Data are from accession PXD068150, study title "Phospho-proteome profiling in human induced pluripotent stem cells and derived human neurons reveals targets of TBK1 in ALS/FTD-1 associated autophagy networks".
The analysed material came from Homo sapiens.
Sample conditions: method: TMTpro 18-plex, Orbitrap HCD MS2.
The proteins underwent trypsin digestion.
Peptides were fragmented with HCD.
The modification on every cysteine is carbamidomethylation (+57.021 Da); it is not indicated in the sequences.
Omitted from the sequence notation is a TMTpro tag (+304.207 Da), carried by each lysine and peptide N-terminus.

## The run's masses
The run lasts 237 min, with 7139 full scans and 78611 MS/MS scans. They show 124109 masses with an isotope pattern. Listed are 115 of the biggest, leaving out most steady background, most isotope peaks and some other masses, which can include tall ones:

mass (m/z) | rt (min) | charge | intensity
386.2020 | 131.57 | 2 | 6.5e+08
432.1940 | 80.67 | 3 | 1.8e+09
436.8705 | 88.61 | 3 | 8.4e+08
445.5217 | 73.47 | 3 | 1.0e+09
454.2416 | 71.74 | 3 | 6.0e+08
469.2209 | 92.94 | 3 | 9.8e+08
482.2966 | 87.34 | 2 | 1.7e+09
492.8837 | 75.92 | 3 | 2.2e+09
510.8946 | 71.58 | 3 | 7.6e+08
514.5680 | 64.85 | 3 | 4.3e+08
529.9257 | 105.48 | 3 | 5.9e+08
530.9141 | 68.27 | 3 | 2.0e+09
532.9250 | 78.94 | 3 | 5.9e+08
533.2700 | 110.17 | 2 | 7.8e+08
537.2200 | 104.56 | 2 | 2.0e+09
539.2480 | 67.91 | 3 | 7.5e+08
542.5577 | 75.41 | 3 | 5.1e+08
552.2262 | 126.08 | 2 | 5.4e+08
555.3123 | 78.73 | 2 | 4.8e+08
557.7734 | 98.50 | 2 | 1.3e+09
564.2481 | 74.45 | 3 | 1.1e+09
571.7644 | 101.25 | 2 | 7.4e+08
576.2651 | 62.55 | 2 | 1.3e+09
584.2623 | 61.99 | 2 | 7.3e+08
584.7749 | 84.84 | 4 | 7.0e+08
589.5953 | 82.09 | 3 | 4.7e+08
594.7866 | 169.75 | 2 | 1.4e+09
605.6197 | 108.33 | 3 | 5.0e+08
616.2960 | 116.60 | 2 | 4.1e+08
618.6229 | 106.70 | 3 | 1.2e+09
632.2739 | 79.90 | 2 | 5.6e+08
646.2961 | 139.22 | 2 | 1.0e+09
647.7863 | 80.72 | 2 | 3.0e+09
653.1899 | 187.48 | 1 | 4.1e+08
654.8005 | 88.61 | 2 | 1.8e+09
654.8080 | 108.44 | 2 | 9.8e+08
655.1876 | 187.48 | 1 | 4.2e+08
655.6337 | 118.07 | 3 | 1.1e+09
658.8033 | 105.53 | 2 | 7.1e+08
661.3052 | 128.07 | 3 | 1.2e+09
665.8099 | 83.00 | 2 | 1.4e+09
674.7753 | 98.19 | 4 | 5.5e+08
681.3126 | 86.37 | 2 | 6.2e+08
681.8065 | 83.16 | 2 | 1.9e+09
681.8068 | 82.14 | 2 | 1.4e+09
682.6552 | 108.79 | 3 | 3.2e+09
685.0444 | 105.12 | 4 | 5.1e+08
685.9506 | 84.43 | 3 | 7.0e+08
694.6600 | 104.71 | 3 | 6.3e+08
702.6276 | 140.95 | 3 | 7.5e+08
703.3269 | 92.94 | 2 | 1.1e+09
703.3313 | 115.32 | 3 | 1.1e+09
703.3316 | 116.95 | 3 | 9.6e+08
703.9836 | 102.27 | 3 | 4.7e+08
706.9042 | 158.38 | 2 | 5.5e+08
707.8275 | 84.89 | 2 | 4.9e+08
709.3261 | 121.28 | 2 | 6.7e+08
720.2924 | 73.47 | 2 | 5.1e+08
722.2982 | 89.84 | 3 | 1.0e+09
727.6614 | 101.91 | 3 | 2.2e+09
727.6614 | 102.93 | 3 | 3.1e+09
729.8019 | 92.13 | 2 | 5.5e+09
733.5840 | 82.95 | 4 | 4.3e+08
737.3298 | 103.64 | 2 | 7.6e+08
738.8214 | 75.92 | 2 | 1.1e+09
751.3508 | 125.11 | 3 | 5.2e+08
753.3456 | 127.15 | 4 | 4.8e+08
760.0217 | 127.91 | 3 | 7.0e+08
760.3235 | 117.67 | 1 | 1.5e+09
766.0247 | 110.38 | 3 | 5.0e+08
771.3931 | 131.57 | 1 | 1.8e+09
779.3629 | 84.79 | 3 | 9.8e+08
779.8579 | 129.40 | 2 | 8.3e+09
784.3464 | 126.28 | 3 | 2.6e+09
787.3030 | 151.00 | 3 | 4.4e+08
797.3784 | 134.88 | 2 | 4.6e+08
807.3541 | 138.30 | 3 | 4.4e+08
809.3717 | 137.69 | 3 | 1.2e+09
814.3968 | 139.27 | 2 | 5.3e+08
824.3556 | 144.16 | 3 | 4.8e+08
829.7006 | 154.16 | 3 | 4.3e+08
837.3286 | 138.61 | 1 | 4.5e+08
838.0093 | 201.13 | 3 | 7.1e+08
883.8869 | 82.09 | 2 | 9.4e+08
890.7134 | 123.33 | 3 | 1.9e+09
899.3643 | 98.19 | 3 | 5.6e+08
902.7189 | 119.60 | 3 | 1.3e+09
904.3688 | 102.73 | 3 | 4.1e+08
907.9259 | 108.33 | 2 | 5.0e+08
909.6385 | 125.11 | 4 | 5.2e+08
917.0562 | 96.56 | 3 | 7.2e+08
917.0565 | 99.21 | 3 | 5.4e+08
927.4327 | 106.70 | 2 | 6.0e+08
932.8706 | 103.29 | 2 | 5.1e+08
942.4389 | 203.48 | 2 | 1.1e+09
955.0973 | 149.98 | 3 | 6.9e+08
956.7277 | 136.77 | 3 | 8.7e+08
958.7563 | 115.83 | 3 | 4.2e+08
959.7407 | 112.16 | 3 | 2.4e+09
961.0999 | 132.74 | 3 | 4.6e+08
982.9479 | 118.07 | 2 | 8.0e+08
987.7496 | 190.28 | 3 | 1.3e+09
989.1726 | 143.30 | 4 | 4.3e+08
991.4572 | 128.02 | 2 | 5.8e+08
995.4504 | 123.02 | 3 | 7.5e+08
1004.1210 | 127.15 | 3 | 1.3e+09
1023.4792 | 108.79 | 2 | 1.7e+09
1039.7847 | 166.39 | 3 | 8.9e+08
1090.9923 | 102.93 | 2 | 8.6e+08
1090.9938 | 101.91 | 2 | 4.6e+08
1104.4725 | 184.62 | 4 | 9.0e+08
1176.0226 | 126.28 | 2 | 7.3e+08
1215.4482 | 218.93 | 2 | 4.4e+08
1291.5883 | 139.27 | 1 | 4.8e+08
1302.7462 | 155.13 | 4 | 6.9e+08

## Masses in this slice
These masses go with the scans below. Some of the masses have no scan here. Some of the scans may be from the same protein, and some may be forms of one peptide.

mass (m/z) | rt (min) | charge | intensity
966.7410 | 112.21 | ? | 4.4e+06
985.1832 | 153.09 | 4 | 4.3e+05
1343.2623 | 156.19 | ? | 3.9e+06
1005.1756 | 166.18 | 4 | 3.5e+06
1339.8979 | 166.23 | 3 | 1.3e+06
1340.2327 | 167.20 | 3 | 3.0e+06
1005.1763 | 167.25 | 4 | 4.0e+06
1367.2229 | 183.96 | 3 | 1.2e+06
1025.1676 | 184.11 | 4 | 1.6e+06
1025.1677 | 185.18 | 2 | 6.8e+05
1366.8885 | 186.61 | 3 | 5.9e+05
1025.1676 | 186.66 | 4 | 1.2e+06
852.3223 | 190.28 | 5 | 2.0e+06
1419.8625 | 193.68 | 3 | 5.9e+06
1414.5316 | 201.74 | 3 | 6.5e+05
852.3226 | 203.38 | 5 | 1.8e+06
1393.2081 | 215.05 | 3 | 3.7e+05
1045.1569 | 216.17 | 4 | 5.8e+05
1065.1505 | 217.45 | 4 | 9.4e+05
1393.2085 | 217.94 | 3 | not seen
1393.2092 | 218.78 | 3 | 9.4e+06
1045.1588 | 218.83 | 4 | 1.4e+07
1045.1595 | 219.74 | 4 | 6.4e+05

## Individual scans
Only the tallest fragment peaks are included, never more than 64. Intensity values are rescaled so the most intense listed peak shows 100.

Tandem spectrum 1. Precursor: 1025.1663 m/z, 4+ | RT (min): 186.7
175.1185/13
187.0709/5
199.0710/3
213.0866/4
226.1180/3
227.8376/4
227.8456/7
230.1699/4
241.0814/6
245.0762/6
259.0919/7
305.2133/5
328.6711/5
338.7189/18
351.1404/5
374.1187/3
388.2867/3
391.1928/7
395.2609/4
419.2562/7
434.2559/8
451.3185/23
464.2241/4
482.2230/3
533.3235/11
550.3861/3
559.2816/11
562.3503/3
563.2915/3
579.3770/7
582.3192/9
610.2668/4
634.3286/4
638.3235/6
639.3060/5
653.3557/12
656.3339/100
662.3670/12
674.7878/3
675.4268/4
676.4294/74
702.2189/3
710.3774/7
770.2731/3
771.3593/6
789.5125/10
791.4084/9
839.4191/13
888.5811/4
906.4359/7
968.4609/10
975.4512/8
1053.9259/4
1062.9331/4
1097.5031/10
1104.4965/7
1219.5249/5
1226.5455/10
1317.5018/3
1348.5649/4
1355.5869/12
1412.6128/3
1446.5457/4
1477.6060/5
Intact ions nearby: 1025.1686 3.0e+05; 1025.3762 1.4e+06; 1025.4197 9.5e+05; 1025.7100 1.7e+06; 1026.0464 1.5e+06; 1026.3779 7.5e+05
Best hit: EVEEDS[+79.9663]EDEEM[+15.9949]S[+79.9663]EDEEDDSSGEEVVIPQK (confidence 40%); else EVEEDS[+79.9663]EDEEM[+15.9949]SEDEEDDS[+79.9663]SGEEVVIPQK (confidence 30%); else EVEEDS[+79.9663]EDEEM[+15.9949]SEDEEDDSS[+79.9663]GEEVVIPQK (confidence 30%)
Peaks accounted for (first sequence):
451.32 → y1+
579.38 → y2+
676.43 → y3+
338.72 → y3++
789.51 → y4+
395.26 → y4++
888.58 → y5+
434.26 → b1+
533.32 → b2+
662.37 → b3+
791.41 → b4+
906.44 → b5+
1317.50 → b8+
1446.55 → b9+
562.35 → y2-NH3+
975.45 → b6-H3PO4+
1104.50 → b7-H3PO4+
1219.52 → b8-H3PO4+
1348.56 → b9-H3PO4+
1477.61 → b10-H3PO4+
374.12 → EED internal
305.21 → cleaved tag

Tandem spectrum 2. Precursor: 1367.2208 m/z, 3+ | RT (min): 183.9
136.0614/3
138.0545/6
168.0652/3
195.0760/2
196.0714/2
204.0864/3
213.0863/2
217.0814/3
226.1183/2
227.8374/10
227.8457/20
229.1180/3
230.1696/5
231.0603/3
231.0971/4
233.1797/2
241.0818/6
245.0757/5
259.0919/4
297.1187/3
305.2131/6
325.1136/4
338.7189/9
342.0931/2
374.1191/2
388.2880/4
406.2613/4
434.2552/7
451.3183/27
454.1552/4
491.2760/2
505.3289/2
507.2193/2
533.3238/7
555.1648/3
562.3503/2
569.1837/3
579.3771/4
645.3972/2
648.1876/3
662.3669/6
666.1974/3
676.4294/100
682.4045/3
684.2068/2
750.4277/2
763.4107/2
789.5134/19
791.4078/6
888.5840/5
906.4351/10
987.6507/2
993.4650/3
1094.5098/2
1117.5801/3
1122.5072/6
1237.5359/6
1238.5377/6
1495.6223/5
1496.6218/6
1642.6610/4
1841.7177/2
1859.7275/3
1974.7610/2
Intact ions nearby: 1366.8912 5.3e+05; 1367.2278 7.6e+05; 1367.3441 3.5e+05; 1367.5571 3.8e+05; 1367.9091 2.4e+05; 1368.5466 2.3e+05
Best hit: EVEEDSEDEEM[+15.9949]SEDEEDDS[+79.9663]S[+79.9663]GEEVVIPQK as its M+2 isotope (confidence 40%); else EVEEDSEDEEM[+15.9949]S[+79.9663]EDEEDDS[+79.9663]SGEEVVIPQK as its M+2 isotope (confidence 30%); else EVEEDSEDEEM[+15.9949]S[+79.9663]EDEEDDSS[+79.9663]GEEVVIPQK as its M+2 isotope (confidence 30%)
Peaks accounted for (first sequence):
451.32 → y1+
579.38 → y2+
676.43 → y3+
338.72 → y3++
789.51 → y4+
888.58 → y5+
987.65 → y6+
434.26 → b1+
533.32 → b2+
662.37 → b3+
791.41 → b4+
906.44 → b5+
993.47 → b6+
1122.51 → b7+
1237.54 → b8+
1495.62 → b10+
1642.66 → b11+
562.35 → y2-NH3+
406.26 → a1+
505.33 → a2+
763.41 → a4+
1094.51 → a7+
217.08 → SE internal
226.12 → PQ internal
229.12 → VE internal
231.06 → DD internal
231.10 → EE-CO internal
241.08 → EE-H2O internal
245.08 → ED internal
259.09 → EE internal
374.12 → EED internal
305.21 → cleaved tag
1238.54 → b8+ isotope
1496.62 → b10+ isotope

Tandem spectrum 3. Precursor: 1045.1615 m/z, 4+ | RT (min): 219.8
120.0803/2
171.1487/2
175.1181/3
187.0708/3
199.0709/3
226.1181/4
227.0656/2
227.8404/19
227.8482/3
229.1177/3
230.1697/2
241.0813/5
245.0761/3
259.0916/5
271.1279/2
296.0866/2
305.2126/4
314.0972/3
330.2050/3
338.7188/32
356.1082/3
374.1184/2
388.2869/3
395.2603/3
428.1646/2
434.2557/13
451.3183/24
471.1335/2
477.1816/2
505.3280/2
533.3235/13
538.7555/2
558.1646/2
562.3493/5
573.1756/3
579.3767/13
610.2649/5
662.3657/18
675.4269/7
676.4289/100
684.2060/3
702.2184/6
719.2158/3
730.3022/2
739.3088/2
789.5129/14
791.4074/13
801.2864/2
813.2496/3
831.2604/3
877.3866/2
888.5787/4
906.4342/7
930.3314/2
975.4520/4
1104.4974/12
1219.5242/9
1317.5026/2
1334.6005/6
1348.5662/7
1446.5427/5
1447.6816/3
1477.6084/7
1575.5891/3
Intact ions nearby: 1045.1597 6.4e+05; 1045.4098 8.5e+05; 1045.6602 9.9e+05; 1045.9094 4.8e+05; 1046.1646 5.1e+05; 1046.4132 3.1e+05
Best hit: EVEEDS[+79.9663]EDEEM[+15.9949]S[+79.9663]EDEEDDS[+79.9663]SGEEVVIPQK (confidence 35%); else EVEEDS[+79.9663]EDEEM[+15.9949]S[+79.9663]EDEEDDSS[+79.9663]GEEVVIPQK (confidence 30%); else EVEEDS[+79.9663]EDEEM[+15.9949]SEDEEDDS[+79.9663]S[+79.9663]GEEVVIPQK (confidence 30%)
Peaks accounted for (first sequence):
451.32 → y1+
579.38 → y2+
676.43 → y3+
338.72 → y3++
789.51 → y4+
395.26 → y4++
888.58 → y5+
434.26 → b1+
533.32 → b2+
662.37 → b3+
791.41 → b4+
906.43 → b5+
1317.50 → b8+
1446.54 → b9+
1575.59 → b10+
562.35 → y2-NH3+
330.21 → y3-NH3++
975.45 → b6-H3PO4+
1104.50 → b7-H3PO4+
1219.52 → b8-H3PO4+
1348.57 → b9-H3PO4+
1477.61 → b10-H3PO4+
505.33 → a2+
187.07 → GE internal
226.12 → PQ internal
227.07 → ED-H2O internal
229.12 → VE internal
241.08 → EE-H2O internal
245.08 → ED internal
259.09 → EE internal
356.11 → EED-H2O internal
374.12 → EED internal
305.21 → cleaved tag

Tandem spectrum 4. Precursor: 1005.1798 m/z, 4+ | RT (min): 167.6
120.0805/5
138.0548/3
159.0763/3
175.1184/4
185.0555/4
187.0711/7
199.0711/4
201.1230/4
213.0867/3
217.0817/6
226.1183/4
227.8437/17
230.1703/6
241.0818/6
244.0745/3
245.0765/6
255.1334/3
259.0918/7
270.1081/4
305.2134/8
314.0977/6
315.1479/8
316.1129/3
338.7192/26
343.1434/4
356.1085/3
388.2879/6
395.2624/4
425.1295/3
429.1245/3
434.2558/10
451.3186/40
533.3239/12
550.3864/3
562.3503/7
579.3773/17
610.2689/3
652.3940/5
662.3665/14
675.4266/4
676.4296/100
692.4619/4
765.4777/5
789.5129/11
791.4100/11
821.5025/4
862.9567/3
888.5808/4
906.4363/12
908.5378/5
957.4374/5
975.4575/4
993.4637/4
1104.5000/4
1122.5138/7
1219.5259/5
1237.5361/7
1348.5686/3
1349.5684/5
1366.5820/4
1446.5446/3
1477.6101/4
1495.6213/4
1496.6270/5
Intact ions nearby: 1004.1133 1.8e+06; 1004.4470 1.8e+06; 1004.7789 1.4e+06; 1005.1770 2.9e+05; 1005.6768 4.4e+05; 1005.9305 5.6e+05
Best hit: EVEEDSEDEEM[+15.9949]S[+79.9663]EDEEDDSSGEEVVIPQK (confidence 40%); else EVEEDSEDEEM[+15.9949]SEDEEDDS[+79.9663]SGEEVVIPQK (confidence 30%); else EVEEDSEDEEM[+15.9949]SEDEEDDSS[+79.9663]GEEVVIPQK (confidence 30%)
Peaks accounted for (first sequence):
451.32 → y1+
579.38 → y2+
676.43 → y3+
338.72 → y3++
789.51 → y4+
395.26 → y4++
888.58 → y5+
434.26 → b1+
533.32 → b2+
662.37 → b3+
791.41 → b4+
906.44 → b5+
993.46 → b6+
1122.51 → b7+
1237.54 → b8+
1366.58 → b9+
1495.62 → b10+
562.35 → y2-NH3+
975.46 → b6-H2O+
1104.50 → b7-H2O+
1219.53 → b8-H2O+
1348.57 → b9-H2O+
1477.61 → b10-H2O+
159.08 → GE-CO internal
187.07 → GE internal
199.07 → SE-H2O internal
217.08 → SE internal
226.12 → PQ internal
241.08 → EE-H2O internal
245.08 → ED internal
259.09 → EE internal
316.11 → GEE internal
305.21 → cleaved tag
1349.57 → b9-H2O+ isotope
1496.63 → b10+ isotope

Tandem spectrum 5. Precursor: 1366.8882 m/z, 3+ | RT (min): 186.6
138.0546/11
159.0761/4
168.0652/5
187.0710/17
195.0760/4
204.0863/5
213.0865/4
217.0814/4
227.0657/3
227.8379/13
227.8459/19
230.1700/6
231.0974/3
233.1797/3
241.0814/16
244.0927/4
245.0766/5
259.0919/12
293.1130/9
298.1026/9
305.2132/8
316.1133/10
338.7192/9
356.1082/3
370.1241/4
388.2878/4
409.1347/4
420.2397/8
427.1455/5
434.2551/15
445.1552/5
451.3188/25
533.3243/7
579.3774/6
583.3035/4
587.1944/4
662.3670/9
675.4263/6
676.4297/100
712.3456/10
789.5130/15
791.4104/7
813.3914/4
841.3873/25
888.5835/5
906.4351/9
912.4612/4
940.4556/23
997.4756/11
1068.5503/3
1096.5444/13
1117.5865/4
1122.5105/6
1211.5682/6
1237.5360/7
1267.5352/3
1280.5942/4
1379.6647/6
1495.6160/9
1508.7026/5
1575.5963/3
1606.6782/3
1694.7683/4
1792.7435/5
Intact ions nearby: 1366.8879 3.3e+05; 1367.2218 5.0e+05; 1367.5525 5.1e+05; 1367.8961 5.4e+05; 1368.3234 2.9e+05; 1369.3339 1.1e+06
Best hit: EVEEDSEDEEM[+15.9949]SEDEEDDS[+79.9663]S[+79.9663]GEEVVIPQK as its M+1 isotope (confidence 30%); else EVEEDSEDEEM[+15.9949]S[+79.9663]EDEEDDS[+79.9663]SGEEVVIPQK as its M+1 isotope (confidence 30%); else EVEEDSEDEEM[+15.9949]S[+79.9663]EDEEDDSS[+79.9663]GEEVVIPQK as its M+1 isotope (confidence 25%)
Peaks accounted for (first sequence):
451.32 → y1+
579.38 → y2+
676.43 → y3+
338.72 → y3++
789.51 → y4+
888.58 → y5+
434.26 → b1+
533.32 → b2+
662.37 → b3+
791.41 → b4+
906.44 → b5+
1122.51 → b7+
1237.54 → b8+
1495.62 → b10+
298.10 → GEE-H2O internal
316.11 → GEE internal
305.21 → cleaved tag

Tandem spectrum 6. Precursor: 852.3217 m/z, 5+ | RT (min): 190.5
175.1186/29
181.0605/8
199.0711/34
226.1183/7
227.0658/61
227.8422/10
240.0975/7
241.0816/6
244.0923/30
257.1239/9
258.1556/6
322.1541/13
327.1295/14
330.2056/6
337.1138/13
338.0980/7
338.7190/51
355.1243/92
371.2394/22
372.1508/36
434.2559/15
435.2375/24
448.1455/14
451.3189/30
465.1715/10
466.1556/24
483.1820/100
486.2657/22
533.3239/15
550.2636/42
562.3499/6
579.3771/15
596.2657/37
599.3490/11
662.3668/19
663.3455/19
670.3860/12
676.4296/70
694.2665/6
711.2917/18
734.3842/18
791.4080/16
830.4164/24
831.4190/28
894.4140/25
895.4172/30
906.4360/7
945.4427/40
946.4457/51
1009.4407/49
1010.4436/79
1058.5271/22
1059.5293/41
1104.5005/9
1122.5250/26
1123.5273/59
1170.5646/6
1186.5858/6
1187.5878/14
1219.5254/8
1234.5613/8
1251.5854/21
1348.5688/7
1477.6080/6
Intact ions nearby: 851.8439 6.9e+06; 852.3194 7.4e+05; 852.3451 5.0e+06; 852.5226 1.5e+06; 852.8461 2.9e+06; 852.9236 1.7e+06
Best hit: no peptide assigned

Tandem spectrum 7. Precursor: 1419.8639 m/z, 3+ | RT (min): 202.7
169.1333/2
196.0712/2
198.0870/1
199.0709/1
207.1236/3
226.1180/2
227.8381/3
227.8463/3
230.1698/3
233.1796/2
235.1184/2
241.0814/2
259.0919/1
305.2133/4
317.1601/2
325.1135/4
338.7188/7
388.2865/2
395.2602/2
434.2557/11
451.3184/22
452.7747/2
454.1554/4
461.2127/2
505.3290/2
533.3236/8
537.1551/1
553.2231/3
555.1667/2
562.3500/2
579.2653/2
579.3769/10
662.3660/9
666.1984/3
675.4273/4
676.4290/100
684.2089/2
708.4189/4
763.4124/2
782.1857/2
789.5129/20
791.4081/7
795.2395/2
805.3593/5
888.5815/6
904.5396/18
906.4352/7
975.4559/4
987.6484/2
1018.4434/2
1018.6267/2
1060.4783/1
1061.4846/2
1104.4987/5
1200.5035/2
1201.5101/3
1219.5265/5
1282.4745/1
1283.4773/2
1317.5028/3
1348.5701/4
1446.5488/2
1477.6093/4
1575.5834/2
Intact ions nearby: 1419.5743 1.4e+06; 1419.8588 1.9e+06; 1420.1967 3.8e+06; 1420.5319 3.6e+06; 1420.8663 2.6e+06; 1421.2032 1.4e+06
Best hit: EVEEDS[+79.9663]EDEEM[+15.9949]S[+79.9663]EDEEDDS[+79.9663]S[+79.9663]GEEVVIPQK (confidence 98%)
Peaks accounted for:
451.32 → y1+
579.38 → y2+
676.43 → y3+
338.72 → y3++
789.51 → y4+
395.26 → y4++
888.58 → y5+
987.65 → y6+
434.26 → b1+
533.32 → b2+
662.37 → b3+
791.41 → b4+
906.44 → b5+
1317.50 → b8+
1446.55 → b9+
1575.58 → b10+
562.35 → y2-NH3+
975.46 → b6-H3PO4+
1104.50 → b7-H3PO4+
1219.53 → b8-H3PO4+
1348.57 → b9-H3PO4+
1477.61 → b10-H3PO4+
505.33 → a2+
763.41 → a4+
226.12 → PQ internal
241.08 → EE-H2O internal
259.09 → EE internal
305.21 → cleaved tag

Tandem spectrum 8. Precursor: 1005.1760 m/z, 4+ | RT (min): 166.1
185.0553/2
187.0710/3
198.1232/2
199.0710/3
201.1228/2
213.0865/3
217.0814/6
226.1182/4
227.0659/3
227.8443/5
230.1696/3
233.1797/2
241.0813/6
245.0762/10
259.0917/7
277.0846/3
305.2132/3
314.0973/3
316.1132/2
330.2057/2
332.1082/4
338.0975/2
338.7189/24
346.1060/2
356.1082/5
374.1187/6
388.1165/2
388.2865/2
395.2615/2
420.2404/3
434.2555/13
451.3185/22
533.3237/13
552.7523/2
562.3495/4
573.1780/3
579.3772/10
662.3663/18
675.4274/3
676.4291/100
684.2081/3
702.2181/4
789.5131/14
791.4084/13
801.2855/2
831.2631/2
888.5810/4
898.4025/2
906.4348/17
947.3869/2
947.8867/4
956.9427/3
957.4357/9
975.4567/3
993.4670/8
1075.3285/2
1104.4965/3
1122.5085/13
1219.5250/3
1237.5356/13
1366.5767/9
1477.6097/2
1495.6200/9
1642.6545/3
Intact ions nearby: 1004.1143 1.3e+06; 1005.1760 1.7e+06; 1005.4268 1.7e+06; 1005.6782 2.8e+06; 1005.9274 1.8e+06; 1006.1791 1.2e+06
Best hit: EVEEDSEDEEM[+15.9949]S[+79.9663]EDEEDDSSGEEVVIPQK (confidence 35%); else EVEEDSEDEEM[+15.9949]SEDEEDDS[+79.9663]SGEEVVIPQK (confidence 30%); else EVEEDSEDEEM[+15.9949]SEDEEDDSS[+79.9663]GEEVVIPQK (confidence 30%)
Peaks accounted for (first sequence):
451.32 → y1+
579.38 → y2+
676.43 → y3+
338.72 → y3++
789.51 → y4+
395.26 → y4++
888.58 → y5+
434.26 → b1+
533.32 → b2+
662.37 → b3+
791.41 → b4+
906.43 → b5+
993.47 → b6+
1122.51 → b7+
1237.54 → b8+
1366.58 → b9+
1495.62 → b10+
1642.65 → b11+
562.35 → y2-NH3+
330.21 → y3-NH3++
975.46 → b6-H2O+
1104.50 → b7-H2O+
1219.53 → b8-H2O+
1477.61 → b10-H2O+
187.07 → GE internal
198.12 → PQ-CO internal
199.07 → SE-H2O internal
217.08 → SE internal
226.12 → PQ internal
227.07 → ED-H2O internal
241.08 → EE-H2O internal
245.08 → ED internal
259.09 → EE internal
277.08 → EM[+15.9949] internal
314.10 → EDS-H2O internal
316.11 → GEE internal
332.11 → EDS internal
356.11 → EED-H2O internal
374.12 → EED internal
305.21 → cleaved tag

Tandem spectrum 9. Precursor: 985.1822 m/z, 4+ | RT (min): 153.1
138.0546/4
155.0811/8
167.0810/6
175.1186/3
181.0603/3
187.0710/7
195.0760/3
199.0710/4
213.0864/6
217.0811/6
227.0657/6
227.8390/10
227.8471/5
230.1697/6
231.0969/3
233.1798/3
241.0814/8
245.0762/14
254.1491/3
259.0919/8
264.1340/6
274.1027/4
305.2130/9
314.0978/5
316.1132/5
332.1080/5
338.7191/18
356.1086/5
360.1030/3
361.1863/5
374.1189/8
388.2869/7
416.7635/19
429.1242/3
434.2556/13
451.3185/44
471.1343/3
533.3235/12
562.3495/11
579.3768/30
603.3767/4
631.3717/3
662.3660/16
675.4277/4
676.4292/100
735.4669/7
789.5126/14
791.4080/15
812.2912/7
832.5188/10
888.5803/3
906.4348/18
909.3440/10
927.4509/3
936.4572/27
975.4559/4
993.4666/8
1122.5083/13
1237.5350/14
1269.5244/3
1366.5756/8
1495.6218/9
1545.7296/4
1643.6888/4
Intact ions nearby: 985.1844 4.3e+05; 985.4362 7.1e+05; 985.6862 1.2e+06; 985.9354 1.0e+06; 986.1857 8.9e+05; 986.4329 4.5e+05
Compared with scan 7, the neutral mass is about 319.87 Da lighter. Shared peaks include that scan's b4+, b5+, y1+, y2+, y3+, y3++, y4+ and y5+.
Best hit: EVEEDSEDEEM[+15.9949]SEDEEDDSSGEEVVIPQK (confidence 99%)
Peaks accounted for:
451.32 → y1+
579.38 → y2+
676.43 → y3+
338.72 → y3++
789.51 → y4+
888.58 → y5+
434.26 → b1+
533.32 → b2+
662.37 → b3+
791.41 → b4+
906.43 → b5+
993.47 → b6+
1122.51 → b7+
1237.54 → b8+
1366.58 → b9+
1495.62 → b10+
562.35 → y2-NH3+
975.46 → b6-H2O+
187.07 → GE internal
199.07 → SE-H2O internal
217.08 → SE internal
227.07 → ED-H2O internal
231.10 → EE-CO internal
241.08 → EE-H2O internal
245.08 → ED internal
259.09 → EE internal
274.10 → SGE internal
314.10 → EDS-H2O internal
316.11 → GEE internal
332.11 → EDS internal
356.11 → EED-H2O internal
360.10 → EDD internal
374.12 → EED internal
305.21 → cleaved tag

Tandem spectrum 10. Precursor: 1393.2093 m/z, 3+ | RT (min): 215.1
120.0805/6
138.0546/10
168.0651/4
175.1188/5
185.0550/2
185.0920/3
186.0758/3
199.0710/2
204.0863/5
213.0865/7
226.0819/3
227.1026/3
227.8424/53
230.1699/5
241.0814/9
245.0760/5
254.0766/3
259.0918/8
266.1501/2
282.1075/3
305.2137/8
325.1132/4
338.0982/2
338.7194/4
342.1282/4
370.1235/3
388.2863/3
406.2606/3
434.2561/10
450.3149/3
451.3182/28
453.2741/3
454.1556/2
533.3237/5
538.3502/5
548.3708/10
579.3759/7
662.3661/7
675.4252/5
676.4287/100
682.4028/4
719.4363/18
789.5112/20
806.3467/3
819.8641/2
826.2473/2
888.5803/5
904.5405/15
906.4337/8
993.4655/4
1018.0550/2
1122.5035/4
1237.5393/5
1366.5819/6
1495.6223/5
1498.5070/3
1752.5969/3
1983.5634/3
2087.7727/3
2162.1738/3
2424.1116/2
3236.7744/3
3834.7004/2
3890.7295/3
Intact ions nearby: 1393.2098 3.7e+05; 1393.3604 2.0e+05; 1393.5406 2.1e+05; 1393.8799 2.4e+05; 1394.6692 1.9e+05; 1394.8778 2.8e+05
Against scan 7, this peptide measures about 79.96 Da lighter. The peaks in common include that scan's b3+, b5+, y1+, y2+, y3+, y3++, y4+ and y5+. Moved by the same mass: scan 7's b8+ to 1237.54, b9+ to 1366.58, b10+ to 1495.62.
Best hit: EVEEDSEDEEM[+15.9949]S[+79.9663]EDEEDDS[+79.9663]S[+79.9663]GEEVVIPQK (confidence 80%); else something unlisted (confidence 20%)
Peaks accounted for:
451.32 → y1+
579.38 → y2+
676.43 → y3+
338.72 → y3++
789.51 → y4+
888.58 → y5+
434.26 → b1+
533.32 → b2+
662.37 → b3+
906.43 → b5+
993.47 → b6+
1122.50 → b7+
1237.54 → b8+
1366.58 → b9+
1495.62 → b10+
406.26 → a1+
241.08 → EE-H2O internal
245.08 → ED internal
259.09 → EE internal
305.21 → cleaved tag

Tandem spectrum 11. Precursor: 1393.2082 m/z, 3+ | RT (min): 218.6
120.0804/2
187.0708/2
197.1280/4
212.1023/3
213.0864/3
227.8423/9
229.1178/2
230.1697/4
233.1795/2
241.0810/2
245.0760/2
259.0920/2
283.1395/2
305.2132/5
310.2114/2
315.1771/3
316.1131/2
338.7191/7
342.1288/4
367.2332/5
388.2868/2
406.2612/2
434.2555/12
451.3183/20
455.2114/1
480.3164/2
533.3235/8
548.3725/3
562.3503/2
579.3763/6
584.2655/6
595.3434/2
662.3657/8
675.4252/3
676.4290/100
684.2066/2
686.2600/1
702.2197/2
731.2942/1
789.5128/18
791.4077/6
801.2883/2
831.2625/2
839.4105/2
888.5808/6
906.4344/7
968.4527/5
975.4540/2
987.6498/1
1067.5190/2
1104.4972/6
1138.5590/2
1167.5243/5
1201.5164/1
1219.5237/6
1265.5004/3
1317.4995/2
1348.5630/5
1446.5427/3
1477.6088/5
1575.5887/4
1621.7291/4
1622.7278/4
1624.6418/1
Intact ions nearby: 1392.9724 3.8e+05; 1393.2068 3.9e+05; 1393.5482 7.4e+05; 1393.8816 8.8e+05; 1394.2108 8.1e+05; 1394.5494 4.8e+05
Best hit: EVEEDS[+79.9663]EDEEM[+15.9949]S[+79.9663]EDEEDDS[+79.9663]SGEEVVIPQK (confidence 35%); else EVEEDS[+79.9663]EDEEM[+15.9949]S[+79.9663]EDEEDDSS[+79.9663]GEEVVIPQK (confidence 35%); else EVEEDS[+79.9663]EDEEM[+15.9949]SEDEEDDS[+79.9663]S[+79.9663]GEEVVIPQK (confidence 30%)
Peaks accounted for (first sequence):
451.32 → y1+
579.38 → y2+
676.43 → y3+
338.72 → y3++
789.51 → y4+
888.58 → y5+
987.65 → y6+
434.26 → b1+
533.32 → b2+
662.37 → b3+
791.41 → b4+
906.43 → b5+
1317.50 → b8+
1446.54 → b9+
1575.59 → b10+
562.35 → y2-NH3+
975.45 → b6-H3PO4+
1104.50 → b7-H3PO4+
1219.52 → b8-H3PO4+
1348.56 → b9-H3PO4+
1477.61 → b10-H3PO4+
1624.64 → b11-H3PO4+
406.26 → a1+
187.07 → GE internal
229.12 → VE internal
241.08 → EE-H2O internal
245.08 → ED internal
259.09 → EE internal
310.21 → VIP internal
316.11 → GEE internal
305.21 → cleaved tag

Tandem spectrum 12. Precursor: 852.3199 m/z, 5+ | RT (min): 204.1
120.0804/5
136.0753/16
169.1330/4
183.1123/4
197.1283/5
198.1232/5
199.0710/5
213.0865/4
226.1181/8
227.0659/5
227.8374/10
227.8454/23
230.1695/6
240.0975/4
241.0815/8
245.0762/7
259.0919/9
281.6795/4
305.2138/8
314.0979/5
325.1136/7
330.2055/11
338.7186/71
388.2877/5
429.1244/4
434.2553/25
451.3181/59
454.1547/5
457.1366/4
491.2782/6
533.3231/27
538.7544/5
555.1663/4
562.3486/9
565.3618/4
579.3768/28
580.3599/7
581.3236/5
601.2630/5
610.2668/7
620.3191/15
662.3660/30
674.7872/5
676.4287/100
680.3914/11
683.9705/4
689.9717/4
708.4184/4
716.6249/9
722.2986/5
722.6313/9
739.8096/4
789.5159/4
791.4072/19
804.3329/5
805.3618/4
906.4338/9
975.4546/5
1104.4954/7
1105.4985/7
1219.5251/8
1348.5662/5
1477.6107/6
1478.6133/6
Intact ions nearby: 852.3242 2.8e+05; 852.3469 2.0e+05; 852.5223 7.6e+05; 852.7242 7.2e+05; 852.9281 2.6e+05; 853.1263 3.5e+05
The same neutral mass as scan 7, in a different charge state. The peaks in common include scan 7's b3+, b4+, b5+, y1+, y2+, y3+, y3++ and y4+.
Best hit: EVEEDS[+79.9663]EDEEM[+15.9949]S[+79.9663]EDEEDDS[+79.9663]S[+79.9663]GEEVVIPQK (confidence 98%)
Peaks accounted for:
451.32 → y1+
579.38 → y2+
676.43 → y3+
338.72 → y3++
789.52 → y4+
434.26 → b1+
533.32 → b2+
662.37 → b3+
791.41 → b4+
906.43 → b5+
562.35 → y2-NH3+
281.68 → y2-NH3++
330.21 → y3-NH3++
975.45 → b6-H3PO4+
1104.50 → b7-H3PO4+
1219.53 → b8-H3PO4+
1348.57 → b9-H3PO4+
1477.61 → b10-H3PO4+
198.12 → PQ-CO internal
226.12 → PQ internal
227.07 → ED-H2O internal
241.08 → EE-H2O internal
245.08 → ED internal
259.09 → EE internal
305.21 → cleaved tag
1105.50 → b7-H3PO4+ isotope
1478.61 → b10-H3PO4+ isotope

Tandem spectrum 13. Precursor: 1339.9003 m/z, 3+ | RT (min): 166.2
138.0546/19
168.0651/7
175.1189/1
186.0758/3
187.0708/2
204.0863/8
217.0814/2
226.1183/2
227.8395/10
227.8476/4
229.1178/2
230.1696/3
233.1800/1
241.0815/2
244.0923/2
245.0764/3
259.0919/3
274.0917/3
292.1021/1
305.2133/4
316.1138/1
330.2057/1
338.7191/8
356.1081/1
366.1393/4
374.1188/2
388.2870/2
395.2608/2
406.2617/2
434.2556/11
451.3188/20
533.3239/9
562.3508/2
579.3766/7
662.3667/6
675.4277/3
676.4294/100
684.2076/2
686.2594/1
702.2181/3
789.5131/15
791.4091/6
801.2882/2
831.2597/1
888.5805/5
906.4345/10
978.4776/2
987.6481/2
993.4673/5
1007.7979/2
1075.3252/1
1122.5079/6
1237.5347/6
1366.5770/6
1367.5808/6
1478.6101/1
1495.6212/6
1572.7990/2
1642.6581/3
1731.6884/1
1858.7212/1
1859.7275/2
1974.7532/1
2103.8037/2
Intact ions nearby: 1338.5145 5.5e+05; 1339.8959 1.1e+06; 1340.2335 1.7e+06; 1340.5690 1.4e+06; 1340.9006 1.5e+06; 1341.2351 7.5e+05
Best hit: EVEEDSEDEEM[+15.9949]SEDEEDDS[+79.9663]SGEEVVIPQK (confidence 45%); else EVEEDSEDEEM[+15.9949]SEDEEDDSS[+79.9663]GEEVVIPQK (confidence 45%); else EVEEDSEDEEM[+15.9949]S[+79.9663]EDEEDDSSGEEVVIPQK (confidence 5%)
Peaks accounted for (first sequence):
451.32 → y1+
579.38 → y2+
676.43 → y3+
338.72 → y3++
789.51 → y4+
395.26 → y4++
888.58 → y5+
987.65 → y6+
434.26 → b1+
533.32 → b2+
662.37 → b3+
791.41 → b4+
906.43 → b5+
993.47 → b6+
1122.51 → b7+
1237.53 → b8+
1366.58 → b9+
1495.62 → b10+
1642.66 → b11+
1858.72 → b13+
562.35 → y2-NH3+
330.21 → y3-NH3++
406.26 → a1+
187.07 → GE internal
217.08 → SE internal
226.12 → PQ internal
229.12 → VE internal
241.08 → EE-H2O internal
245.08 → ED internal
259.09 → EE internal
316.11 → GEE internal
356.11 → EED-H2O internal
374.12 → EED internal
305.21 → cleaved tag
1367.58 → b9+ isotope
1859.73 → b13+ isotope

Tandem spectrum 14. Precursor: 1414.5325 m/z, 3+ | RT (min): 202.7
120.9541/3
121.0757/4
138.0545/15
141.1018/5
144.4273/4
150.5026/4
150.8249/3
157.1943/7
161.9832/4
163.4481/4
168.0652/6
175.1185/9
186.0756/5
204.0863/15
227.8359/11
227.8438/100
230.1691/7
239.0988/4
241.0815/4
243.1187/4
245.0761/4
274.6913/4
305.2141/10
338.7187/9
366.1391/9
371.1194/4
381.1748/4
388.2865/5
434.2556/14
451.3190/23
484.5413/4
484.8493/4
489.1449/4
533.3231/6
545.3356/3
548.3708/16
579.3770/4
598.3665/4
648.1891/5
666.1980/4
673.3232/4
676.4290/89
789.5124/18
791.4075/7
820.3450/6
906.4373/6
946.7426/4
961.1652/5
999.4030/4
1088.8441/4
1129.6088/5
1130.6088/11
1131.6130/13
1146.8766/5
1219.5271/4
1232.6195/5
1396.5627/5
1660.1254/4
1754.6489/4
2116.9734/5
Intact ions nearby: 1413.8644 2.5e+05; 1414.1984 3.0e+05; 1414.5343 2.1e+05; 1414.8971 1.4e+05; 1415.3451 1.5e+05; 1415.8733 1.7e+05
Against scan 12, this peptide measures about 15.99 Da lighter. Shared peaks include scan 12's b2+, b4+, b5+, y1+, y2+, y3+, y3++ and y4+.
Best hit: EVEEDS[+79.9663]EDEEMS[+79.9663]EDEEDDS[+79.9663]S[+79.9663]GEEVVIPQK (confidence 85%); else something unlisted (confidence 15%)
Peaks accounted for:
451.32 → y1+
579.38 → y2+
676.43 → y3+
338.72 → y3++
789.51 → y4+
434.26 → b1+
533.32 → b2+
791.41 → b4+
906.44 → b5+
1219.53 → b8-H3PO4+
489.14 → DEED internal
305.21 → cleaved tag

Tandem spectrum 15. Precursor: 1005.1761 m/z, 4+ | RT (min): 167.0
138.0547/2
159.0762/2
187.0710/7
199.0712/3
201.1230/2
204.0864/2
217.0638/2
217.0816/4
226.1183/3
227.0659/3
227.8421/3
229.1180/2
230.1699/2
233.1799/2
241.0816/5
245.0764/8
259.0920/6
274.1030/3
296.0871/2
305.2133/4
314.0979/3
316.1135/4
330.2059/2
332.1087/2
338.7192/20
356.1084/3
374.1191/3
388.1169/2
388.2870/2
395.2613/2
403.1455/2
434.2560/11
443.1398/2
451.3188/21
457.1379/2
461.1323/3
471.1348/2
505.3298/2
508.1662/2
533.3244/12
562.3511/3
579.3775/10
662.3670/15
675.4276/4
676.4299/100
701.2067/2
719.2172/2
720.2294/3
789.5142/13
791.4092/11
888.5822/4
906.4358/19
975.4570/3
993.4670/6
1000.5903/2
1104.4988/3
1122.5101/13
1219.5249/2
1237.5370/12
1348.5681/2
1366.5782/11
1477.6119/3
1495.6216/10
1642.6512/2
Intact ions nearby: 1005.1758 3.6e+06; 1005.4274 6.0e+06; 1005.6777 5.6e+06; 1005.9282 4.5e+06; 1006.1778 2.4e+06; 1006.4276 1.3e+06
Best hit: EVEEDSEDEEM[+15.9949]S[+79.9663]EDEEDDSSGEEVVIPQK (confidence 35%); else EVEEDSEDEEM[+15.9949]SEDEEDDS[+79.9663]SGEEVVIPQK (confidence 35%); else EVEEDSEDEEM[+15.9949]SEDEEDDSS[+79.9663]GEEVVIPQK (confidence 30%)
Peaks accounted for (first sequence):
451.32 → y1+
579.38 → y2+
676.43 → y3+
338.72 → y3++
789.51 → y4+
395.26 → y4++
888.58 → y5+
434.26 → b1+
533.32 → b2+
662.37 → b3+
791.41 → b4+
906.44 → b5+
993.47 → b6+
1122.51 → b7+
1237.54 → b8+
1366.58 → b9+
1495.62 → b10+
1642.65 → b11+
562.35 → y2-NH3+
330.21 → y3-NH3++
975.46 → b6-H2O+
1104.50 → b7-H2O+
1219.52 → b8-H2O+
1348.57 → b9-H2O+
1477.61 → b10-H2O+
505.33 → a2+
159.08 → GE-CO internal
187.07 → GE internal
199.07 → SE-H2O internal
201.12 → VE-CO internal
217.08 → SE internal
226.12 → PQ internal
227.07 → ED-H2O internal
229.12 → VE internal
241.08 → EE-H2O internal
245.08 → ED internal
259.09 → EE internal
274.10 → SGE internal
314.10 → EDS-H2O internal
316.11 → GEE internal
332.11 → EDS internal
356.11 → EED-H2O internal
374.12 → EED internal
403.15 → SGEE internal
305.21 → cleaved tag

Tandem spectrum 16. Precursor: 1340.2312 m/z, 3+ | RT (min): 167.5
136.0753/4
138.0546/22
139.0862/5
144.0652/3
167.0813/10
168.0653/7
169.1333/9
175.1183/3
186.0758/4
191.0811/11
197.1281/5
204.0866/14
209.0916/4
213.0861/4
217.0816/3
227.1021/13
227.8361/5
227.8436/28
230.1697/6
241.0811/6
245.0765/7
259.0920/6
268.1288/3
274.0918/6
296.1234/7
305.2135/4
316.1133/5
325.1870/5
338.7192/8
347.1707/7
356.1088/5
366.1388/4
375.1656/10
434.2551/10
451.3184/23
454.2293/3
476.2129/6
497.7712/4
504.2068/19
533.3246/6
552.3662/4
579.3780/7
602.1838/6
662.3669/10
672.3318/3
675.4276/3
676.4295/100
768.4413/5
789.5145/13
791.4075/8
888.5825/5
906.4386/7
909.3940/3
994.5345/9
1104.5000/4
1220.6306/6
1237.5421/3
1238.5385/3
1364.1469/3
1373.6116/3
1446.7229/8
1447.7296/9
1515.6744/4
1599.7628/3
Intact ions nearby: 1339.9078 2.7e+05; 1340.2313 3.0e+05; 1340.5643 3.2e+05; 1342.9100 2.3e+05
Best hit: EVEEDSEDEEM[+15.9949]SEDEEDDS[+79.9663]SGEEVVIPQK as its M+1 isotope (confidence 30%); else EVEEDSEDEEM[+15.9949]SEDEEDDSS[+79.9663]GEEVVIPQK as its M+1 isotope (confidence 30%); else EVEEDSEDEEM[+15.9949]S[+79.9663]EDEEDDSSGEEVVIPQK as its M+1 isotope (confidence 25%); else something unlisted (confidence 15%)
Peaks accounted for (first sequence):
451.32 → y1+
579.38 → y2+
676.43 → y3+
338.72 → y3++
789.51 → y4+
888.58 → y5+
434.26 → b1+
533.32 → b2+
662.37 → b3+
791.41 → b4+
906.44 → b5+
1237.54 → b8+
1104.50 → b7-H2O+
316.11 → GEE internal
305.21 → cleaved tag
1238.54 → b8+ isotope

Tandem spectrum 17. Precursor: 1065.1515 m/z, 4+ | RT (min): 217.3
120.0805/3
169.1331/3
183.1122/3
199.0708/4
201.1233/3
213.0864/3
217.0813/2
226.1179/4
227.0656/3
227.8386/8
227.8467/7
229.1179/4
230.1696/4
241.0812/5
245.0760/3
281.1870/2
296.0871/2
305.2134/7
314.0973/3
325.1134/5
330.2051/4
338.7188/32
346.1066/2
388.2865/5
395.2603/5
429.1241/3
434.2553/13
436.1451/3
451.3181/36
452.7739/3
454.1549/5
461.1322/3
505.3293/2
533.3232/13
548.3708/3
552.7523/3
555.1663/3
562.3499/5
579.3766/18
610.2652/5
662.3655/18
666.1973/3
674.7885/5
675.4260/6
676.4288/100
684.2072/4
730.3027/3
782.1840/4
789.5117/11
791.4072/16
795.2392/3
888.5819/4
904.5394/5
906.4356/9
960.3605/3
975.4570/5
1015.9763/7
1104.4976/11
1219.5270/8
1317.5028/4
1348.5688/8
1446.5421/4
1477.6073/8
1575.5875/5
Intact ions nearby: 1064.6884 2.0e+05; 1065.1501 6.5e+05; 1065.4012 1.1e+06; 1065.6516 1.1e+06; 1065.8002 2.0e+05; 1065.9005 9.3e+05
Same neutral mass as scan 7, in a different charge state, but 15 min later. Shared peaks include scan 7's b10+, y1+, y2+, y3+, y3++, y4+, y4++ and y5+.
Best hit: EVEEDS[+79.9663]EDEEM[+15.9949]S[+79.9663]EDEEDDS[+79.9663]S[+79.9663]GEEVVIPQK (confidence 98%)
Peaks accounted for:
451.32 → y1+
579.38 → y2+
676.43 → y3+
338.72 → y3++
789.51 → y4+
395.26 → y4++
888.58 → y5+
434.26 → b1+
533.32 → b2+
662.37 → b3+
791.41 → b4+
906.44 → b5+
1317.50 → b8+
1446.54 → b9+
1575.59 → b10+
562.35 → y2-NH3+
330.21 → y3-NH3++
975.46 → b6-H3PO4+
1104.50 → b7-H3PO4+
1219.53 → b8-H3PO4+
1348.57 → b9-H3PO4+
1477.61 → b10-H3PO4+
505.33 → a2+
201.12 → VE-CO internal
217.08 → ED-CO internal
226.12 → PQ internal
227.07 → ED-H2O internal
229.12 → VE internal
245.08 → ED internal
305.21 → cleaved tag

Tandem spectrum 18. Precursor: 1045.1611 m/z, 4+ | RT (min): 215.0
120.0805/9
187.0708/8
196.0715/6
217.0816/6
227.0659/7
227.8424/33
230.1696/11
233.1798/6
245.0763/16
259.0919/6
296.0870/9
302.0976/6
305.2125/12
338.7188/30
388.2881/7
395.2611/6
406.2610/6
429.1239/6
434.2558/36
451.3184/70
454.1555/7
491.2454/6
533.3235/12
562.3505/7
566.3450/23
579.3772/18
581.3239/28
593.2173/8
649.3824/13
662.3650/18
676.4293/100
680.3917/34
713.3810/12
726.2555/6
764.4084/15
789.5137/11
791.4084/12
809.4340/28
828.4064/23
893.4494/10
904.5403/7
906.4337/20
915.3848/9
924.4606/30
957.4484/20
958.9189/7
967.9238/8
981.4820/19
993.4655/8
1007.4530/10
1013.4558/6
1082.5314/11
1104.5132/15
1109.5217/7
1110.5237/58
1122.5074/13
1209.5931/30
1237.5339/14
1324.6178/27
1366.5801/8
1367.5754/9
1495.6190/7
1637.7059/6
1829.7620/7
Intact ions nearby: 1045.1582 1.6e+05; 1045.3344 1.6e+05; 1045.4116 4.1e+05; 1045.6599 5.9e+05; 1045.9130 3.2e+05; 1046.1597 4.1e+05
Relative to scan 12, this peptide measures about 79.95 Da lighter. The peaks in common include scan 12's b3+, b4+, b5+, y1+, y2+, y3+, y3++ and y4+.
Best hit: EVEEDSEDEEM[+15.9949]S[+79.9663]EDEEDDS[+79.9663]S[+79.9663]GEEVVIPQK (confidence 80%); else something unlisted (confidence 20%)
Peaks accounted for:
451.32 → y1+
579.38 → y2+
676.43 → y3+
338.72 → y3++
789.51 → y4+
395.26 → y4++
434.26 → b1+
533.32 → b2+
662.37 → b3+
791.41 → b4+
906.43 → b5+
993.47 → b6+
1122.51 → b7+
1237.53 → b8+
1366.58 → b9+
1495.62 → b10+
562.35 → y2-NH3+
406.26 → a1+
305.21 → cleaved tag
1367.58 → b9+ isotope

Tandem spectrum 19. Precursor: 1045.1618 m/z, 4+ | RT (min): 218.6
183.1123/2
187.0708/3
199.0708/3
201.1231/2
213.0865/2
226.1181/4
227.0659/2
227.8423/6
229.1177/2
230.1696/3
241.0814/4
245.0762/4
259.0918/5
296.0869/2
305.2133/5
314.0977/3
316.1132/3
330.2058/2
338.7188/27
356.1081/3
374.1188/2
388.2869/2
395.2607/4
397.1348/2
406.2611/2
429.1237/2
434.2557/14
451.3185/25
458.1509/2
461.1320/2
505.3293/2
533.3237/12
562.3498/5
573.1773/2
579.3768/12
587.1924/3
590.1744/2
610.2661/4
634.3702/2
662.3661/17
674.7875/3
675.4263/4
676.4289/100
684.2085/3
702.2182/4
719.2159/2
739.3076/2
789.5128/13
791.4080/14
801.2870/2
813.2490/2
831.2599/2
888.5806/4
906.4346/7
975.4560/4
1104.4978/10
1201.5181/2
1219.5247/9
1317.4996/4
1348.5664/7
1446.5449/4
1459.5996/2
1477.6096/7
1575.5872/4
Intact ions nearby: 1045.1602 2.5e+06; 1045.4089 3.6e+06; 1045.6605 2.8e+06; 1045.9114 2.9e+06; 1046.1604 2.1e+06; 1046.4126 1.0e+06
Best hit: EVEEDS[+79.9663]EDEEM[+15.9949]S[+79.9663]EDEEDDS[+79.9663]SGEEVVIPQK (confidence 35%); else EVEEDS[+79.9663]EDEEM[+15.9949]S[+79.9663]EDEEDDSS[+79.9663]GEEVVIPQK (confidence 35%); else EVEEDS[+79.9663]EDEEM[+15.9949]SEDEEDDS[+79.9663]S[+79.9663]GEEVVIPQK (confidence 30%)
Peaks accounted for (first sequence):
451.32 → y1+
579.38 → y2+
676.43 → y3+
338.72 → y3++
789.51 → y4+
395.26 → y4++
888.58 → y5+
434.26 → b1+
533.32 → b2+
662.37 → b3+
791.41 → b4+
906.43 → b5+
1317.50 → b8+
1446.54 → b9+
1575.59 → b10+
562.35 → y2-NH3+
330.21 → y3-NH3++
975.46 → b6-H3PO4+
1104.50 → b7-H3PO4+
1219.52 → b8-H3PO4+
1348.57 → b9-H3PO4+
1477.61 → b10-H3PO4+
406.26 → a1+
505.33 → a2+
634.37 → a3+
187.07 → GE internal
201.12 → VE-CO internal
226.12 → PQ internal
227.07 → ED-H2O internal
229.12 → VE internal
241.08 → EE-H2O internal
245.08 → ED internal
259.09 → EE internal
316.11 → GEE internal
356.11 → EED-H2O internal
374.12 → EED internal
305.21 → cleaved tag

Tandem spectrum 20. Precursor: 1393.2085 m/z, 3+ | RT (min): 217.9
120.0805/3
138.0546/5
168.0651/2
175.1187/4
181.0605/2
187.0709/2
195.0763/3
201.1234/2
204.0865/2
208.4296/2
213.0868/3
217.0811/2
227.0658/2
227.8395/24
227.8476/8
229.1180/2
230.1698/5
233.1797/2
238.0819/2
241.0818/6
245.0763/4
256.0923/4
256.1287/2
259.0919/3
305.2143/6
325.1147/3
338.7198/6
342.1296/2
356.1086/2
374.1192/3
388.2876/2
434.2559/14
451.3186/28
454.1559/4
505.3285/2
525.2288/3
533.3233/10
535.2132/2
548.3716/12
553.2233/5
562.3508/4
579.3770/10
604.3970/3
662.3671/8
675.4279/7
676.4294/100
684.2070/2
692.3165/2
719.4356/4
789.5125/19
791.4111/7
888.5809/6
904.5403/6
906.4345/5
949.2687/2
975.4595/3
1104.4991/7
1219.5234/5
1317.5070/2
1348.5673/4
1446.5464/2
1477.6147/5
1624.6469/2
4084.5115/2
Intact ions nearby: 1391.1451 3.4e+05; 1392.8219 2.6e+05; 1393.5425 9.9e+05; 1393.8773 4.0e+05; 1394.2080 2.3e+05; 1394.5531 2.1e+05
Best hit: EVEEDS[+79.9663]EDEEM[+15.9949]S[+79.9663]EDEEDDS[+79.9663]SGEEVVIPQK (confidence 35%); else EVEEDS[+79.9663]EDEEM[+15.9949]SEDEEDDS[+79.9663]S[+79.9663]GEEVVIPQK (confidence 30%); else EVEEDS[+79.9663]EDEEM[+15.9949]S[+79.9663]EDEEDDSS[+79.9663]GEEVVIPQK (confidence 30%)
Peaks accounted for (first sequence):
451.32 → y1+
579.38 → y2+
676.43 → y3+
338.72 → y3++
789.51 → y4+
888.58 → y5+
434.26 → b1+
533.32 → b2+
662.37 → b3+
791.41 → b4+
906.43 → b5+
1317.51 → b8+
1446.55 → b9+
562.35 → y2-NH3+
975.46 → b6-H3PO4+
1104.50 → b7-H3PO4+
1219.52 → b8-H3PO4+
1348.57 → b9-H3PO4+
1477.61 → b10-H3PO4+
1624.65 → b11-H3PO4+
505.33 → a2+
187.07 → GE internal
201.12 → VE-CO internal
217.08 → ED-CO internal
227.07 → ED-H2O internal
229.12 → VE internal
241.08 → EE-H2O internal
245.08 → ED internal
259.09 → EE internal
356.11 → EED-H2O internal
374.12 → EED internal
305.21 → cleaved tag

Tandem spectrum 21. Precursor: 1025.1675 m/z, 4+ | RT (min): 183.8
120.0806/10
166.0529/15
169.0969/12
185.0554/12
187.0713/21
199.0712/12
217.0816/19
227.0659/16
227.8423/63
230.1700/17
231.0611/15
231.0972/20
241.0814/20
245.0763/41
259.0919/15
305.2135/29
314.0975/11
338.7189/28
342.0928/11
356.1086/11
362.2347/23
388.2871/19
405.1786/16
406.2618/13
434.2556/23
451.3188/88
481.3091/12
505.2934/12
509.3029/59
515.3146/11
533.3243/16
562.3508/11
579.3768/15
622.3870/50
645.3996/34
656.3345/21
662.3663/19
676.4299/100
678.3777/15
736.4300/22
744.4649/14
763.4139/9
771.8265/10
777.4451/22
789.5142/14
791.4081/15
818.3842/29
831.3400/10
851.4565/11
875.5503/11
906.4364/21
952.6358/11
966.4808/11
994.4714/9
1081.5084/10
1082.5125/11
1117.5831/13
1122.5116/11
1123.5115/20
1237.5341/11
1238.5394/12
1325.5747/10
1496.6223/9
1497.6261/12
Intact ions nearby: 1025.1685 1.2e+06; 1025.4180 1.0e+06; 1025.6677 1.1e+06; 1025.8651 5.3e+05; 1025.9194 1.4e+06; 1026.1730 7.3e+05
Best hit: EVEEDSEDEEM[+15.9949]S[+79.9663]EDEEDDS[+79.9663]SGEEVVIPQK (confidence 30%); else EVEEDSEDEEM[+15.9949]SEDEEDDS[+79.9663]S[+79.9663]GEEVVIPQK (confidence 30%); else EVEEDSEDEEM[+15.9949]S[+79.9663]EDEEDDSS[+79.9663]GEEVVIPQK (confidence 25%)
Peaks accounted for (first sequence):
451.32 → y1+
579.38 → y2+
676.43 → y3+
338.72 → y3++
789.51 → y4+
434.26 → b1+
533.32 → b2+
662.37 → b3+
791.41 → b4+
906.44 → b5+
1122.51 → b7+
1237.53 → b8+
562.35 → y2-NH3+
515.31 → b2-H2O+
406.26 → a1+
763.41 → a4+
305.21 → cleaved tag
1238.54 → b8+ isotope

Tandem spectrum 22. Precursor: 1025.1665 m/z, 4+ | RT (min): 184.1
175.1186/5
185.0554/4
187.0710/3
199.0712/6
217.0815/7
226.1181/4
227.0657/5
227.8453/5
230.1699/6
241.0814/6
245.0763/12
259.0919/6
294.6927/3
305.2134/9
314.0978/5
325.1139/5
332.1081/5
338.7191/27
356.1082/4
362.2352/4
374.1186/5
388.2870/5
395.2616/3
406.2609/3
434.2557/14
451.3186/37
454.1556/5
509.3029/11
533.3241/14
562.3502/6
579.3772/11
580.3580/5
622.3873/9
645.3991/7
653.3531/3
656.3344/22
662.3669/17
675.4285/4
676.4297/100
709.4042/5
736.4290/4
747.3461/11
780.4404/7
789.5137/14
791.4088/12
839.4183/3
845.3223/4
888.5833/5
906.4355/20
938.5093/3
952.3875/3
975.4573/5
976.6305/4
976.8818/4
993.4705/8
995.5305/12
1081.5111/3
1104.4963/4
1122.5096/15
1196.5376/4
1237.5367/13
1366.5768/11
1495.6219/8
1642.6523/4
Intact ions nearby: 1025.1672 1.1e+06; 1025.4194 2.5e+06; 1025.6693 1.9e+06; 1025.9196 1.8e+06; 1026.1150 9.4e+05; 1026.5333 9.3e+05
Best hit: EVEEDSEDEEM[+15.9949]SEDEEDDS[+79.9663]S[+79.9663]GEEVVIPQK (confidence 35%); else EVEEDSEDEEM[+15.9949]S[+79.9663]EDEEDDS[+79.9663]SGEEVVIPQK (confidence 35%); else EVEEDSEDEEM[+15.9949]S[+79.9663]EDEEDDSS[+79.9663]GEEVVIPQK (confidence 30%)
Peaks accounted for (first sequence):
451.32 → y1+
579.38 → y2+
676.43 → y3+
338.72 → y3++
789.51 → y4+
395.26 → y4++
888.58 → y5+
434.26 → b1+
533.32 → b2+
662.37 → b3+
791.41 → b4+
906.44 → b5+
993.47 → b6+
1122.51 → b7+
1237.54 → b8+
1366.58 → b9+
1495.62 → b10+
1642.65 → b11+
562.35 → y2-NH3+
975.46 → b6-H2O+
1104.50 → b7-H2O+
406.26 → a1+
187.07 → GE internal
199.07 → SE-H2O internal
217.08 → SE internal
226.12 → PQ internal
227.07 → ED-H2O internal
241.08 → EE-H2O internal
245.08 → ED internal
259.09 → EE internal
314.10 → EDS-H2O internal
332.11 → EDS internal
356.11 → EED-H2O internal
374.12 → EED internal
305.21 → cleaved tag

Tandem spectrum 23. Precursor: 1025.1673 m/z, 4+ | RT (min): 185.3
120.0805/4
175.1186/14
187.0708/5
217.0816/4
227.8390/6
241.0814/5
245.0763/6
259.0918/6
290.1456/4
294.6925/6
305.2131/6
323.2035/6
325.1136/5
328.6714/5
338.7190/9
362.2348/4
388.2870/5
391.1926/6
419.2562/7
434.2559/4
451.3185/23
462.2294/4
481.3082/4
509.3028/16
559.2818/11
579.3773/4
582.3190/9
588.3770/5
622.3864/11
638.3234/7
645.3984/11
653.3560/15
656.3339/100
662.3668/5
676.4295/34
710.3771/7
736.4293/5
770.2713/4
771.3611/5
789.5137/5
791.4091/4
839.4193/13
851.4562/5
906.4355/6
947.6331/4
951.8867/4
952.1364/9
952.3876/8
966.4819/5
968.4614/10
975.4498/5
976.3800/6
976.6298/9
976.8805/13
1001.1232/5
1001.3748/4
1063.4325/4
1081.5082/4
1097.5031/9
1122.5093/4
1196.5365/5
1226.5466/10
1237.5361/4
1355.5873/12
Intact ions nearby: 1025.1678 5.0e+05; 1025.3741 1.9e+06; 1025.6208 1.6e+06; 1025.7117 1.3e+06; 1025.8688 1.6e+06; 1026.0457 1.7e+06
Best hit: EVEEDSEDEEM[+15.9949]SEDEEDDS[+79.9663]S[+79.9663]GEEVVIPQK (confidence 30%); else EVEEDSEDEEM[+15.9949]S[+79.9663]EDEEDDS[+79.9663]SGEEVVIPQK (confidence 30%); else EVEEDSEDEEM[+15.9949]S[+79.9663]EDEEDDSS[+79.9663]GEEVVIPQK (confidence 25%)
Peaks accounted for (first sequence):
451.32 → y1+
579.38 → y2+
676.43 → y3+
338.72 → y3++
789.51 → y4+
434.26 → b1+
662.37 → b3+
791.41 → b4+
906.44 → b5+
1122.51 → b7+
1237.54 → b8+
975.45 → b6-H2O+
305.21 → cleaved tag

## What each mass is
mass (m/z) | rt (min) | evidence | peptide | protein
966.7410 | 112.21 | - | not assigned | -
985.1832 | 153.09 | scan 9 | EVEEDSEDEEM[+15.9949]SEDEEDDSSGEEVVIPQK | NCL
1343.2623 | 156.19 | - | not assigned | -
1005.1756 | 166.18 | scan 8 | EVEEDSEDEEM[+15.9949]S[+79.9663]EDEEDDSSGEEVVIPQK (site uncertain) | NCL
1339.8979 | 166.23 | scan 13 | EVEEDSEDEEM[+15.9949]SEDEEDDS[+79.9663]SGEEVVIPQK (site uncertain) | NCL
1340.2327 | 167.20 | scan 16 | EVEEDSEDEEM[+15.9949]SEDEEDDS[+79.9663]SGEEVVIPQK as its M+1 isotope (site uncertain) | NCL
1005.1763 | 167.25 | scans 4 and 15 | EVEEDSEDEEM[+15.9949]S[+79.9663]EDEEDDSSGEEVVIPQK (site uncertain) | NCL
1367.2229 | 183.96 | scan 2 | EVEEDSEDEEM[+15.9949]SEDEEDDS[+79.9663]S[+79.9663]GEEVVIPQK as its M+2 isotope (site uncertain) | NCL
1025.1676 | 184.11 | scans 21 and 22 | EVEEDSEDEEM[+15.9949]SEDEEDDS[+79.9663]S[+79.9663]GEEVVIPQK (site uncertain) | NCL
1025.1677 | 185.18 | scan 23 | EVEEDSEDEEM[+15.9949]SEDEEDDS[+79.9663]S[+79.9663]GEEVVIPQK (site uncertain) | NCL
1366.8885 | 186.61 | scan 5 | EVEEDSEDEEM[+15.9949]SEDEEDDS[+79.9663]S[+79.9663]GEEVVIPQK as its M+1 isotope (site uncertain) | NCL
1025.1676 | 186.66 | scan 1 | EVEEDS[+79.9663]EDEEM[+15.9949]S[+79.9663]EDEEDDSSGEEVVIPQK (site uncertain) | NCL
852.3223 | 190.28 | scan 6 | not assigned | -
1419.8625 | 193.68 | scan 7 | EVEEDS[+79.9663]EDEEM[+15.9949]S[+79.9663]EDEEDDS[+79.9663]S[+79.9663]GEEVVIPQK | NCL
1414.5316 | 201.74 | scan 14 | EVEEDS[+79.9663]EDEEMS[+79.9663]EDEEDDS[+79.9663]S[+79.9663]GEEVVIPQK | NCL
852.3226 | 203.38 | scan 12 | EVEEDS[+79.9663]EDEEM[+15.9949]S[+79.9663]EDEEDDS[+79.9663]S[+79.9663]GEEVVIPQK | NCL
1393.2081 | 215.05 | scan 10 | EVEEDSEDEEM[+15.9949]S[+79.9663]EDEEDDS[+79.9663]S[+79.9663]GEEVVIPQK (uncertain) | NCL, if the peptide is right
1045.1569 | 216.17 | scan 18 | EVEEDSEDEEM[+15.9949]S[+79.9663]EDEEDDS[+79.9663]S[+79.9663]GEEVVIPQK (uncertain) | NCL, if the peptide is right
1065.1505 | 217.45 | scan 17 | EVEEDS[+79.9663]EDEEM[+15.9949]S[+79.9663]EDEEDDS[+79.9663]S[+79.9663]GEEVVIPQK | NCL
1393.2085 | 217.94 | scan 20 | EVEEDS[+79.9663]EDEEM[+15.9949]S[+79.9663]EDEEDDS[+79.9663]SGEEVVIPQK (site uncertain) | NCL
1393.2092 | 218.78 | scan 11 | EVEEDS[+79.9663]EDEEM[+15.9949]S[+79.9663]EDEEDDS[+79.9663]SGEEVVIPQK (site uncertain) | NCL
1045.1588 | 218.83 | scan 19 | EVEEDS[+79.9663]EDEEM[+15.9949]S[+79.9663]EDEEDDS[+79.9663]SGEEVVIPQK (site uncertain) | NCL
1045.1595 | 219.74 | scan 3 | EVEEDS[+79.9663]EDEEM[+15.9949]S[+79.9663]EDEEDDS[+79.9663]SGEEVVIPQK (site uncertain) | NCL